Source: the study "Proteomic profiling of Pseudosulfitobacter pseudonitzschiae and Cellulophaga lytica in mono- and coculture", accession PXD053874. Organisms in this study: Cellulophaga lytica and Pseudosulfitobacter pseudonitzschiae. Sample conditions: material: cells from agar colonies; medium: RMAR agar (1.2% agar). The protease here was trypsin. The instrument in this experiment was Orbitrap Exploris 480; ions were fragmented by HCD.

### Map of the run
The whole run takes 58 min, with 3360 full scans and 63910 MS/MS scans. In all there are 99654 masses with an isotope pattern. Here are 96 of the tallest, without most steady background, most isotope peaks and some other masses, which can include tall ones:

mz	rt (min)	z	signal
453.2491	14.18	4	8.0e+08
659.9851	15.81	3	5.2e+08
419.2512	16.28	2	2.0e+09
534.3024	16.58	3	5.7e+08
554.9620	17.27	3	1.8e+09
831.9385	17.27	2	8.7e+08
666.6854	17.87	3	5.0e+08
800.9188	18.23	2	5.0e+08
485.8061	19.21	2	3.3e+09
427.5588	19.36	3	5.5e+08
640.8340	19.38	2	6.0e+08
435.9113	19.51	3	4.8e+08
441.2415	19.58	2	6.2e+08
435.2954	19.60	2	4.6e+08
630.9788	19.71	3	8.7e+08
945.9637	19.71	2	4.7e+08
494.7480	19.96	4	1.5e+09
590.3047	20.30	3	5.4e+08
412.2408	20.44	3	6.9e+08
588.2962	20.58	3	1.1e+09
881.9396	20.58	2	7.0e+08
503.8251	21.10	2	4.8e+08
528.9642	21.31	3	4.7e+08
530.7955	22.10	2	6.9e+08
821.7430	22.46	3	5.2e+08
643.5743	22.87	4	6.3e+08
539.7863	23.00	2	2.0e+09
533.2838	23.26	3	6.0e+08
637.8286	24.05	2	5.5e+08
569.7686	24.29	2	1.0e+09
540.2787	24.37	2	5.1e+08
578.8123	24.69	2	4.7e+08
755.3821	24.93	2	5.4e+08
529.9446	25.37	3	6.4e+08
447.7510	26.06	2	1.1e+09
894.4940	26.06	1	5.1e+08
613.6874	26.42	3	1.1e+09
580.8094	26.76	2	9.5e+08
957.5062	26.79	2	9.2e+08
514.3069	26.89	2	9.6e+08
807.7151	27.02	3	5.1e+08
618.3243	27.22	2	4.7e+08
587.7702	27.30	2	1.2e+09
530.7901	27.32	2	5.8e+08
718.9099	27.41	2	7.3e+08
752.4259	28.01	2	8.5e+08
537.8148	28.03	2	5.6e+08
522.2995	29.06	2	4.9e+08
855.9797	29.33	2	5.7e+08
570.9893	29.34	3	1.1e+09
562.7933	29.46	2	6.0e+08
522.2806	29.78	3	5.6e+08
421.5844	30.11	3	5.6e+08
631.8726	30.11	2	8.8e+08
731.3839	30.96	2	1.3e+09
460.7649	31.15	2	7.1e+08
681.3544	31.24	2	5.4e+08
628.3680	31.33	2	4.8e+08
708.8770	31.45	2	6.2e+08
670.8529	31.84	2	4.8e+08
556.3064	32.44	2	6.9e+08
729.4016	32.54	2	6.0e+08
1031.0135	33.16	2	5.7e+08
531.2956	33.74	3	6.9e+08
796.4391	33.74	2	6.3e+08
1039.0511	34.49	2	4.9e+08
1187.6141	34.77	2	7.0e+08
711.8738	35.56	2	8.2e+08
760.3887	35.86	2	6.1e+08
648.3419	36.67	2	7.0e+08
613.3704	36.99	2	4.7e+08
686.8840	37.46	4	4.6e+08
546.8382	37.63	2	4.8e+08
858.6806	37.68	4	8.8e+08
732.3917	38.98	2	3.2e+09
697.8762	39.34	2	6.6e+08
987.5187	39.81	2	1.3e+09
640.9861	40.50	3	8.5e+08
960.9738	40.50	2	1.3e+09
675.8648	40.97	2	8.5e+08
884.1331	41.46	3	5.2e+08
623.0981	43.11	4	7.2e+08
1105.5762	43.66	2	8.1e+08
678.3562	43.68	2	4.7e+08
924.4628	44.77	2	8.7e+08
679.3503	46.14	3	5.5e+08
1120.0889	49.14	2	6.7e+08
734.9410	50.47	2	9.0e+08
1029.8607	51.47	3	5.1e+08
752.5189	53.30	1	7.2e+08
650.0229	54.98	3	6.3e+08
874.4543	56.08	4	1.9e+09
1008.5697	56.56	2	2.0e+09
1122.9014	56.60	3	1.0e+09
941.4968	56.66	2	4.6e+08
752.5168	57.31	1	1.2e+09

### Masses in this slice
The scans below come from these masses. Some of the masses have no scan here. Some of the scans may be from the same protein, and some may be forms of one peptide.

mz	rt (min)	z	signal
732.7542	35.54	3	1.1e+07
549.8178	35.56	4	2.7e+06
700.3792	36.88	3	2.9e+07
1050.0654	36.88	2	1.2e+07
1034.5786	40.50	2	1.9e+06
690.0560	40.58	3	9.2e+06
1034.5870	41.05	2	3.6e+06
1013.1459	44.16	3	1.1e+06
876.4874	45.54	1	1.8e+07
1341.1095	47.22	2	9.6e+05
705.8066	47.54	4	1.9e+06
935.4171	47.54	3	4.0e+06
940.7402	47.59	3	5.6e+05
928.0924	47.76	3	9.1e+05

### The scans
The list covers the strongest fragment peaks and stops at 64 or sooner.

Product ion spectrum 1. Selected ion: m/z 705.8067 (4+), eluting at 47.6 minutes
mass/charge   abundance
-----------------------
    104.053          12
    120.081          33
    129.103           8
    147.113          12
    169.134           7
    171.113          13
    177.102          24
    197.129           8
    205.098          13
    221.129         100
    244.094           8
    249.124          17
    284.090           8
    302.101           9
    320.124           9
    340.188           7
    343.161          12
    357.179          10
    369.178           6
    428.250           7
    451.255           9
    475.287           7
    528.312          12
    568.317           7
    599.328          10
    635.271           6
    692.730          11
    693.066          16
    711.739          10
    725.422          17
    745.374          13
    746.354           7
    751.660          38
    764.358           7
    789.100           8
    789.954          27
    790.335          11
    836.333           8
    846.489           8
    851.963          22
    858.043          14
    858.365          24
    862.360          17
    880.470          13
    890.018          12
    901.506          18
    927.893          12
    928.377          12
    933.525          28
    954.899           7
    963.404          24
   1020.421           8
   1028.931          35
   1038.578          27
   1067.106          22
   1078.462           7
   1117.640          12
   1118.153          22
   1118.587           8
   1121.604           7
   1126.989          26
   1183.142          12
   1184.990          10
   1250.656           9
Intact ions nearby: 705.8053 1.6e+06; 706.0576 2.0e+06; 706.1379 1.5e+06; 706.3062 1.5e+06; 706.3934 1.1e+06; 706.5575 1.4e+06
Best candidate: TFGFDPVMAMTSYANFGSSNEPNAVK with a calcium ion in place of two protons (+37.947 Da) (unlocalised), probability 0.40
Ion assignments: 147.113 y1; 528.312 y5; 862.360 y16++; 927.893 y17++; 963.404 y18++; 1028.931 y19++; 1078.462 y20++; 1126.989 y21++; 249.124 b2; 764.358 b7; 129.103 y1-H2O; 954.899 y18-NH3++; 1020.421 y19-NH3++; 746.354 b7-H2O; 221.129 a2; 320.124 int GFD; 104.053 imm M; 120.081 imm F

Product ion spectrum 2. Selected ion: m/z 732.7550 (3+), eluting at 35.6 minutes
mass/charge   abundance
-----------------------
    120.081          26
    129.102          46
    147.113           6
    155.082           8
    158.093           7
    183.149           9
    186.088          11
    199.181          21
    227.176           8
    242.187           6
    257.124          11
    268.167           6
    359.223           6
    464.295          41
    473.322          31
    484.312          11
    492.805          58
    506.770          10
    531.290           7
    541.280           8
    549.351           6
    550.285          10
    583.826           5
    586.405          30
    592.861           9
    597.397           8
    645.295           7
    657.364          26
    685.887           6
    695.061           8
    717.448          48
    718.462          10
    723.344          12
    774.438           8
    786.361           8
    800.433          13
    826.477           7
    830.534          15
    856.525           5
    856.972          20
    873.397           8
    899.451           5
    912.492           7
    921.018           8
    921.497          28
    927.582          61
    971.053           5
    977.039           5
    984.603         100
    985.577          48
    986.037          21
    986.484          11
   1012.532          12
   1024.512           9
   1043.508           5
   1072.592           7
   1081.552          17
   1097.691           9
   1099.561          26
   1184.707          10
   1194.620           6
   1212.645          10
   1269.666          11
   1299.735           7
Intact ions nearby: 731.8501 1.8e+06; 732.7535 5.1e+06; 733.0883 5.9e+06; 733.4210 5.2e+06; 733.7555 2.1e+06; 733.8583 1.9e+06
Best candidate: LLKELNDADSIGPIMLGLRK, probability 0.99
Ion assignments: 147.113 y1; 473.322 y4; 586.405 y5; 717.448 y6; 359.223 y6++; 830.534 y7; 927.582 y8; 464.295 y8++; 984.603 y9; 492.805 y9++; 1097.691 y10; 549.351 y10++; 1184.707 y11; 592.861 y11++; 1299.735 y12; 685.887 y13++; 800.433 y15++; 856.972 y16++; 921.497 y17++; 657.364 y18+++; 695.061 y19+++; 227.176 b2; 484.312 b4; 597.397 b5; 826.477 b7; 1012.532 b9; 506.770 b9++; 1099.561 b10; 550.285 b10++; 1212.645 b11; 1269.666 b12; 129.102 y1-H2O; 912.492 y17-H2O++; 977.039 y18-NH3++; 1081.552 b10-H2O; 541.280 b10-H2O++; 1194.620 b11-H2O; 199.181 a2; 155.082 int GP; 242.187 int LK; 268.167 int IGP

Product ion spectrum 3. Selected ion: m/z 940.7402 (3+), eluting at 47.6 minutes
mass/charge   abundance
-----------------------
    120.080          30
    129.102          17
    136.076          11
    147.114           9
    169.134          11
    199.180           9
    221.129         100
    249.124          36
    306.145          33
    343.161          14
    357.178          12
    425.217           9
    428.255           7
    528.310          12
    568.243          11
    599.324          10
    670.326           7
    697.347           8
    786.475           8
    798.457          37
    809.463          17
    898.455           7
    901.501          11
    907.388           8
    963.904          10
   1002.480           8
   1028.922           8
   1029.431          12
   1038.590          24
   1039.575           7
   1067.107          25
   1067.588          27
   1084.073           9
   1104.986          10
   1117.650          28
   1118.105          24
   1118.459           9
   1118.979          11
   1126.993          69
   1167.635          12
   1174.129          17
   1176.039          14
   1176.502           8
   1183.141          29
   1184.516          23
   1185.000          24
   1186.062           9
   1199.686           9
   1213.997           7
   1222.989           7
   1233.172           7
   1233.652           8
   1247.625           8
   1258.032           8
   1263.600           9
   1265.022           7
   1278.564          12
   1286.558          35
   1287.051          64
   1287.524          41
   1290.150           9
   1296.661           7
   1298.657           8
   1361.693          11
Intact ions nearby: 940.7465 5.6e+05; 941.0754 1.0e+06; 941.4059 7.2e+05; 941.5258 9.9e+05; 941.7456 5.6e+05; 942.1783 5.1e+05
Best candidate: no confident match

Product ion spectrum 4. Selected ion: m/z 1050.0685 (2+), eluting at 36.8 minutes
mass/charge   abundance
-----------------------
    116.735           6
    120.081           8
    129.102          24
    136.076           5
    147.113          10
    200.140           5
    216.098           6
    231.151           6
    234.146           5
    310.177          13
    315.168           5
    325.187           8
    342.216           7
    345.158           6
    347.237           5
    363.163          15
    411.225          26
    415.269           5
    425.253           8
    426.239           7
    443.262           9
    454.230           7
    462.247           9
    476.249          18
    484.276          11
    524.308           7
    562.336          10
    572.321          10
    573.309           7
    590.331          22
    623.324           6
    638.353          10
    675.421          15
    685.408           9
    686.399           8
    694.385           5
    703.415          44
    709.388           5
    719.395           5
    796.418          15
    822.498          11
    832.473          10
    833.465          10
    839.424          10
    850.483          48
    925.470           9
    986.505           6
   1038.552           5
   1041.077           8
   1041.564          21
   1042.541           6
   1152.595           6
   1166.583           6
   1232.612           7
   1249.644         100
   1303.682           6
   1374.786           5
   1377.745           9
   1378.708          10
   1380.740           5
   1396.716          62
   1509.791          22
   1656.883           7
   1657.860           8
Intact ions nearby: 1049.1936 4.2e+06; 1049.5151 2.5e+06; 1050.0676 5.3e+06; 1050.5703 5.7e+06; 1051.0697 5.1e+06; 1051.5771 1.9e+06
Best candidate: KVNTFIFPNLESANITYK, probability 0.99
Ion assignments: 147.113 y1; 310.177 y2; 411.225 y3; 524.308 y4; 638.353 y5; 709.388 y6; 796.418 y7; 925.470 y8; 1038.552 y9; 1152.595 y10; 1249.644 y11; 1396.716 y12; 1509.791 y13; 1656.883 y14; 342.216 b3; 443.262 b4; 590.331 b5; 703.415 b6; 850.483 b7; 129.102 y1-H2O; 1232.612 y11-NH3; 1378.708 y12-H2O; 325.187 b3-NH3; 425.253 b4-H2O; 426.239 b4-NH3; 572.321 b5-H2O; 573.309 b5-NH3; 685.408 b6-H2O; 686.399 b6-NH3; 832.473 b7-H2O; 833.465 b7-NH3; 415.269 a4; 562.336 a5; 675.421 a6; 1041.564 precursor-NH3++; 216.098 int NT; 315.168 int VNT; 454.230 int PNLE; 476.249 int NTFI; 120.081 imm F; 136.076 imm Y

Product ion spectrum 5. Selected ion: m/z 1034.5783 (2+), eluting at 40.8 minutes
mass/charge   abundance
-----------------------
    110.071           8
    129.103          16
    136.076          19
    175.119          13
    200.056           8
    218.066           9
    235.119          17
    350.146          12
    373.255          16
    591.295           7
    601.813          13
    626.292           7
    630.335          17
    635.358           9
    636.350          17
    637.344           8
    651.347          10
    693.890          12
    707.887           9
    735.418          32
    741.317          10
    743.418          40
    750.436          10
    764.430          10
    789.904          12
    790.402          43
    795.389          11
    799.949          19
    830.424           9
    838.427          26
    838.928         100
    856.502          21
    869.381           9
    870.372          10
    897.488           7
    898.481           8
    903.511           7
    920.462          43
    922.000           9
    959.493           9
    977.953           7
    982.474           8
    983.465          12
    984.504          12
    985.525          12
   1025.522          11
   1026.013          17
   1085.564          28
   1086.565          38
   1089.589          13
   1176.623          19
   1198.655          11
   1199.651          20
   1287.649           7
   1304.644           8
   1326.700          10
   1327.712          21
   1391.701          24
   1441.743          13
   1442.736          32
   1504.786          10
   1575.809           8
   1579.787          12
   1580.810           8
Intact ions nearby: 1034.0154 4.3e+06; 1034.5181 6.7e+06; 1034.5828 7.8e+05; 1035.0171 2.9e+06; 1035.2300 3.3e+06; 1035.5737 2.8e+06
Best candidate: LLKELNDADSIGPIMLGLR, probability 0.60
Ion assignments: 175.119 y1; 856.502 y8; 897.488 b8
Probably mixed in: LDYPHDQITSYVFDVVR/2 at m/z 1034.02, with 373.255 y3; 626.292 b5; 741.317 b6; 869.381 b7; 1085.564 y9; 1326.700 y11

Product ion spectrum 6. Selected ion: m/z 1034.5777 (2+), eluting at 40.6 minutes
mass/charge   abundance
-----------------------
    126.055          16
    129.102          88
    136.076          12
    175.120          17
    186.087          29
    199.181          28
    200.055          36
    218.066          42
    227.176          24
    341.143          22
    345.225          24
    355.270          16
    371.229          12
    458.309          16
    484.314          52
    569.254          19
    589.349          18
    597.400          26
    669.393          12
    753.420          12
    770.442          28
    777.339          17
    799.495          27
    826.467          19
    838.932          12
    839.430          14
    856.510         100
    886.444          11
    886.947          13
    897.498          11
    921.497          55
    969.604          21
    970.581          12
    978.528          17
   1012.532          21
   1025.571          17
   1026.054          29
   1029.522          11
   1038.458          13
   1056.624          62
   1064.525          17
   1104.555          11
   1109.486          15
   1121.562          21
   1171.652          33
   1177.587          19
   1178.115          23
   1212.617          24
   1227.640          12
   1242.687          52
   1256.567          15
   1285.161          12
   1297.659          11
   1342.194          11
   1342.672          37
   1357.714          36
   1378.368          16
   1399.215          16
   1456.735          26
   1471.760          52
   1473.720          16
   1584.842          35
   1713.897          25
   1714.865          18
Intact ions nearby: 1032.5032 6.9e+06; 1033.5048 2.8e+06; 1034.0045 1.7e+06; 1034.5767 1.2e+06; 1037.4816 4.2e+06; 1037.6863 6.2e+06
Relative to scan 2, the neutral mass is about 128.10 Da lighter. Recurring here: that scan's b2, b4, b5, b7 and b9. Moved by the same mass: scan 2's y4 to 345.225 (y3 here), y5 to 458.309 (y4 here), y6 to 589.349 (y5 here), y9 to 856.510 (y8 here), y11 to 1056.624 (y10 here).
Best candidate: LLKELNDADSIGPIMLGLR, probability 0.99
Ion assignments: 175.120 y1; 345.225 y3; 458.309 y4; 589.349 y5; 856.510 y8; 1056.624 y10; 1171.652 y11; 1242.687 y12; 1357.714 y13; 1471.760 y14; 1584.842 y15; 1713.897 y16; 921.497 y17++; 227.176 b2; 355.270 b3; 484.314 b4; 597.400 b5; 826.467 b7; 897.498 b8; 1012.532 b9; 199.181 a2; 1025.571 precursor-H2O++; 371.229 int LKE

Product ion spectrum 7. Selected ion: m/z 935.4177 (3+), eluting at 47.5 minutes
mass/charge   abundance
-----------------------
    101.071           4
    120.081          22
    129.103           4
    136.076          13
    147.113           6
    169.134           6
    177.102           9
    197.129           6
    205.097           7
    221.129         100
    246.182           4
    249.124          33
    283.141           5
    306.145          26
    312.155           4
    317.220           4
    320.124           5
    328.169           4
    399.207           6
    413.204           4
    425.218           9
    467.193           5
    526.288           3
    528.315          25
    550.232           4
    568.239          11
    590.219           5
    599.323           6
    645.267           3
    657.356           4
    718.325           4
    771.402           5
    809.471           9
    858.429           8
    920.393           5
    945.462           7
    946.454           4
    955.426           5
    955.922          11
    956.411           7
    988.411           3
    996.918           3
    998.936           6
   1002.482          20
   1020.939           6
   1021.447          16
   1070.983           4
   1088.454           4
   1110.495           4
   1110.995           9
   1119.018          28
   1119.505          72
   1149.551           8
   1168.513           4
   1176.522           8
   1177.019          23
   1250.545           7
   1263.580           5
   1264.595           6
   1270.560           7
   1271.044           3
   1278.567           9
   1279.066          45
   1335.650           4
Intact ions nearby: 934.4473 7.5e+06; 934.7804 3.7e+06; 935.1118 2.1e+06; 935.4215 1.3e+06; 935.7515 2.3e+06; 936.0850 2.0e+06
Best candidate: not identified

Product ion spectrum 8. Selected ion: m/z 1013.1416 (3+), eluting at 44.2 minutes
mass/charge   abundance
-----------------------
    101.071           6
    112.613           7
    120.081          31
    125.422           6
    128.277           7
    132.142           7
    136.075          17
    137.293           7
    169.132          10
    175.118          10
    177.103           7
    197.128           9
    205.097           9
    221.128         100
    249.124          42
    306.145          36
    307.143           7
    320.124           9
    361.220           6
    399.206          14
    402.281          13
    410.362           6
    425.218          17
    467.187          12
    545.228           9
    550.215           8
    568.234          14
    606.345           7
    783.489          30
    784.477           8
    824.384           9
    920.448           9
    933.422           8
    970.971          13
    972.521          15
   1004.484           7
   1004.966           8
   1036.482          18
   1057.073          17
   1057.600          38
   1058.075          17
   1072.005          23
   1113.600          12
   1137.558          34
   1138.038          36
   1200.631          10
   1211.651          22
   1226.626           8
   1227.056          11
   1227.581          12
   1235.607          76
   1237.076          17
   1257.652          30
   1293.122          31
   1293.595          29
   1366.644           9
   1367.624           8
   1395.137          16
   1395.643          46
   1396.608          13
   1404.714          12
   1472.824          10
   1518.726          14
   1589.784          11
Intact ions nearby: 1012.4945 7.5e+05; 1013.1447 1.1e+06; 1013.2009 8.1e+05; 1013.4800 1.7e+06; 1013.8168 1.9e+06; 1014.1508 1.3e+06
Best candidate: TFGFDPVMAMTSYANFGSSNEPNAVKVR, probability 0.90
Ion assignments: 175.118 y1; 402.281 y3; 783.489 y7; 1113.600 y10; 1200.631 y11; 1257.652 y12; 1404.714 y13; 1589.784 y15; 920.448 y17++; 970.971 y18++; 1036.482 y19++; 1072.005 y20++; 1137.558 y21++; 1235.607 y23++; 1293.122 y24++; 1366.644 y25++; 1395.137 y26++; 249.124 b2; 306.145 b3; 568.234 b5; 221.128 a2; 169.132 int PV-CO; 177.103 int FG-CO; 197.128 int PV; 205.097 int FG; 320.124 int GFD; 399.206 int PVMA; 120.081 imm F; 136.075 imm Y; 1395.643 y26++ isotope

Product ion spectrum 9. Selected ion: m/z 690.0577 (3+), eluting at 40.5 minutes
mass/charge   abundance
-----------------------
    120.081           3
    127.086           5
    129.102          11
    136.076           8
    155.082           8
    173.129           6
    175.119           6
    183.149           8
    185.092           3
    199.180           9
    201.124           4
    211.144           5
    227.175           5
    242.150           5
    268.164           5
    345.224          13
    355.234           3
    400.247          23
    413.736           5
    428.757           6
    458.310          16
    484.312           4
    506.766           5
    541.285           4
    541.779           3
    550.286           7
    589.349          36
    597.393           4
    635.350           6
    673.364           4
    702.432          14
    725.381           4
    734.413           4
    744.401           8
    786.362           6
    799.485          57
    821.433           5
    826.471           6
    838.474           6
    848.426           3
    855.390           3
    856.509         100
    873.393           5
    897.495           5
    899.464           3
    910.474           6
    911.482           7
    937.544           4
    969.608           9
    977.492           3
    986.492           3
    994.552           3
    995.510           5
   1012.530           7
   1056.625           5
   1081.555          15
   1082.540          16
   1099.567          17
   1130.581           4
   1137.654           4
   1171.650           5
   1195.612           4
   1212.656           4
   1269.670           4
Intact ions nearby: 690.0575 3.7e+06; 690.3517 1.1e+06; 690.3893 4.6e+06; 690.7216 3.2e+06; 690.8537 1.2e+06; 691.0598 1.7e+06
The same neutral mass as scan 6, at another charge and at about the same time. Recurring here: that scan's b9, y1, y3, y4, y5, y8, y10 and y11.
Best candidate: LLKELNDADSIGPIMLGLR, probability 0.99
Ion assignments: 175.119 y1; 345.224 y3; 458.310 y4; 589.349 y5; 702.432 y6; 799.485 y7; 400.247 y7++; 856.509 y8; 428.757 y8++; 1056.625 y10; 1171.650 y11; 227.175 b2; 484.312 b4; 597.393 b5; 826.471 b7; 413.736 b7++; 897.495 b8; 1012.530 b9; 506.766 b9++; 1099.567 b10; 550.286 b10++; 1212.656 b11; 1269.670 b12; 995.510 b9-NH3; 1081.555 b10-H2O; 1082.540 b10-NH3; 541.285 b10-H2O++; 541.779 b10-NH3++; 1195.612 b11-NH3; 199.180 a2; 127.086 int GP-CO; 155.082 int GP; 173.129 int SI-CO; 183.149 int PI-CO; 201.124 int SI; 211.144 int PI; 268.164 int IGP

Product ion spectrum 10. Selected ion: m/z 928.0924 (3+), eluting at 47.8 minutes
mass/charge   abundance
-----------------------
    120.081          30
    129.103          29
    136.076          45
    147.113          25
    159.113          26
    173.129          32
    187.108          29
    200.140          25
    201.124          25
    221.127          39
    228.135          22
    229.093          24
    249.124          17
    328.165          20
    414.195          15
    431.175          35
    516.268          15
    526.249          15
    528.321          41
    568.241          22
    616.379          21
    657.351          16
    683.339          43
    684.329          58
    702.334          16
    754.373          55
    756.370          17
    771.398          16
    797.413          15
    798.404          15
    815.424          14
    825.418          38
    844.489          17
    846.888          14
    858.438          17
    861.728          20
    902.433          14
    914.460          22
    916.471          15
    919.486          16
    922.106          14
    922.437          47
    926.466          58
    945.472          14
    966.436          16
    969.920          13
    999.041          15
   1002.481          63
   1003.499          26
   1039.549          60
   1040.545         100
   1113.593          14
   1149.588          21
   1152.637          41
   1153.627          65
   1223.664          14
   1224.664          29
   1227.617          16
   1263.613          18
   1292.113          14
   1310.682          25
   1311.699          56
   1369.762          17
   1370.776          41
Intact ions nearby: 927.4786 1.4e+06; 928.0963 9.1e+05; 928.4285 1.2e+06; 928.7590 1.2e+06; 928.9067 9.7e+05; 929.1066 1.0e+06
Compared with scan 8, this peptide measures about 255.15 Da lighter. The peaks in common include scan 8's b2 and b5. Shifted by that mass: scan 8's y10 to 858.438 (y8 here), y11 to 945.472 (y9 here).
Best candidate: TFGFDPVMAMTSYANFGSSNEPNAVK, probability 0.90
Ion assignments: 147.113 y1; 159.113 y3++; 528.321 y5; 657.351 y6; 771.398 y7; 858.438 y8; 945.472 y9; 1002.481 y10; 1263.613 y12; 249.124 b2; 568.241 b5; 966.436 b9; 129.103 y1-H2O; 754.373 y7-NH3; 221.127 a2; 120.081 imm F; 136.076 imm Y
Probably mixed in: SVEDLSAILTAAGSSFASK/2 at m/z 927.48, with 187.108 b2; 431.175 b4; 683.339 y7; 702.334 b7; 825.418 y9; 926.466 y10; 1039.549 y11; 1152.637 y12; 1223.664 y13

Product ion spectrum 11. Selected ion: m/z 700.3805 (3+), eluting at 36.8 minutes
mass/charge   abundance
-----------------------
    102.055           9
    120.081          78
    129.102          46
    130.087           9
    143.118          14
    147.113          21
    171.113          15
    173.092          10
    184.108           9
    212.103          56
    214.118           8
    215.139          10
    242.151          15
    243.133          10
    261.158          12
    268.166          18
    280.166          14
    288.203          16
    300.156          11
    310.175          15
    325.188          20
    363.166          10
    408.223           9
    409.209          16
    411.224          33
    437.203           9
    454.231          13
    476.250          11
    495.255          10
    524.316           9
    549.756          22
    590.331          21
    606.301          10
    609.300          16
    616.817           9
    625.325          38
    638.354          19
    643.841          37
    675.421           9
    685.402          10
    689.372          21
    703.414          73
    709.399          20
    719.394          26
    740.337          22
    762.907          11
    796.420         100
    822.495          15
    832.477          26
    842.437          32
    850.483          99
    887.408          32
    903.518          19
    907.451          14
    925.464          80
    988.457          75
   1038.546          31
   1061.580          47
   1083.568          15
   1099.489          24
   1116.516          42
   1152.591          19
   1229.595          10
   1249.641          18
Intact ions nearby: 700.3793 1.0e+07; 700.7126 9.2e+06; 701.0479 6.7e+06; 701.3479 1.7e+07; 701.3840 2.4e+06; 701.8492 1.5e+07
Same neutral mass as scan 4, at another charge and at about the same time. The peaks in common include scan 4's y2, y3, y5, y7, y8, y9, y10 and y11.
Best candidate: KVNTFIFPNLESANITYK, probability 0.99
Ion assignments: 147.113 y1; 310.175 y2; 411.224 y3; 638.354 y5; 796.420 y7; 925.464 y8; 1038.546 y9; 1152.591 y10; 1249.641 y11; 625.325 y11++; 590.331 b5; 703.414 b6; 850.483 b7; 1061.580 b9; 129.102 y1-H2O; 130.087 y1-NH3; 907.451 y8-H2O; 454.231 y8-H2O++; 616.817 y11-NH3++; 325.188 b3-NH3; 685.402 b6-H2O; 832.477 b7-H2O; 643.841 b11-NH3++; 675.421 a6; 184.108 int PN-CO; 212.103 int PN; 214.118 int VN; 215.139 int IT; 243.133 int LE; 363.166 int NTF; 476.250 int NTFI; 102.055 imm E; 120.081 imm F

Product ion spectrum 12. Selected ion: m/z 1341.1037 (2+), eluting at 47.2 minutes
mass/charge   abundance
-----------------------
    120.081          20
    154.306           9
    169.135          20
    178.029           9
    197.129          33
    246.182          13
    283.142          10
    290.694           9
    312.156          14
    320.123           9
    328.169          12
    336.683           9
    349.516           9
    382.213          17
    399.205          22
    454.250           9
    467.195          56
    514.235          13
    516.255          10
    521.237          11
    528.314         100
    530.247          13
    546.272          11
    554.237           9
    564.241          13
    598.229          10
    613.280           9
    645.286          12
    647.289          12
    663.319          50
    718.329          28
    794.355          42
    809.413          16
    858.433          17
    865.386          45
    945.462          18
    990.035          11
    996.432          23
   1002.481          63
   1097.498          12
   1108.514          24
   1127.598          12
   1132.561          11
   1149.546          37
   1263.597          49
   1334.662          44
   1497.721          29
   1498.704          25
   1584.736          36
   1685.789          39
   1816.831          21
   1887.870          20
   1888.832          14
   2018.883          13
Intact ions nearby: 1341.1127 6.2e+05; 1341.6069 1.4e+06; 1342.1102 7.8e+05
Compared with scan 10, this peptide measures about 101.06 Da lighter. Recurring here: scan 10's y5, y8, y9, y10 and y12. Moved by the same mass: scan 10's b9 to 865.386 (b8 here).
Best candidate: FGFDPVMAMTSYANFGSSNEPNAVK, probability 0.99
Ion assignments: 246.182 y2; 528.314 y5; 858.433 y8; 945.462 y9; 1002.481 y10; 1149.546 y11; 1263.597 y12; 1497.721 y14; 1584.736 y15; 1685.789 y16; 1816.831 y17; 1887.870 y18; 2018.883 y19; 467.195 b4; 564.241 b5; 663.319 b6; 794.355 b7; 865.386 b8; 996.432 b9; 1097.498 b10; 169.135 int PV-CO; 197.129 int PV; 283.142 int PNA; 312.156 int DPV; 320.123 int GFD; 328.169 int PVM; 399.205 int PVMA; 530.247 int PVMAM; 120.081 imm F

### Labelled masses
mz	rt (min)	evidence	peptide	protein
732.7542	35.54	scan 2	LLKELNDADSIGPIMLGLRK	Malic protein NAD-binding protein (F0RCK1)
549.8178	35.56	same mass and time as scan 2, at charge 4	LLKELNDADSIGPIMLGLRK	Malic protein NAD-binding protein (F0RCK1)
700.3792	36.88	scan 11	KVNTFIFPNLESANITYK	Malic protein NAD-binding protein (F0RCK1)
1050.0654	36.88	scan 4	KVNTFIFPNLESANITYK	Malic protein NAD-binding protein (F0RCK1)
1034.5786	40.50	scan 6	LLKELNDADSIGPIMLGLR	Malic protein NAD-binding protein (F0RCK1)
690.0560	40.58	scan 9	LLKELNDADSIGPIMLGLR	Malic protein NAD-binding protein (F0RCK1)
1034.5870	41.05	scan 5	LLKELNDADSIGPIMLGLR (uncertain)	Malic protein NAD-binding protein (F0RCK1), if the peptide is right
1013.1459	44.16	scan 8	TFGFDPVMAMTSYANFGSSNEPNAVKVR	Malic protein NAD-binding protein (F0RCK1)
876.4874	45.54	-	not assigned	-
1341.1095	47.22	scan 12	FGFDPVMAMTSYANFGSSNEPNAVK	Malic protein NAD-binding protein (F0RCK1)
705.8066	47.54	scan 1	TFGFDPVMAMTSYANFGSSNEPNAVK with a calcium ion in place of two protons (+37.947 Da); the site is not settled (only a guess)	Malic protein NAD-binding protein (F0RCK1), if the peptide is right
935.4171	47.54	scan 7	not assigned	-
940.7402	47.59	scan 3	not assigned	-
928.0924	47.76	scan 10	TFGFDPVMAMTSYANFGSSNEPNAVK	Malic protein NAD-binding protein (F0RCK1)

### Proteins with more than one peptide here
- Scans 2, 4, 6, 8, 9, 10, 11 and 12: 6 peptides of Malic protein NAD-binding protein (Celly_1875, F0RCK1). These scans cover residues 619-646 and 689-726 of its 764 residues. Scans 1 and 5 may belong here too.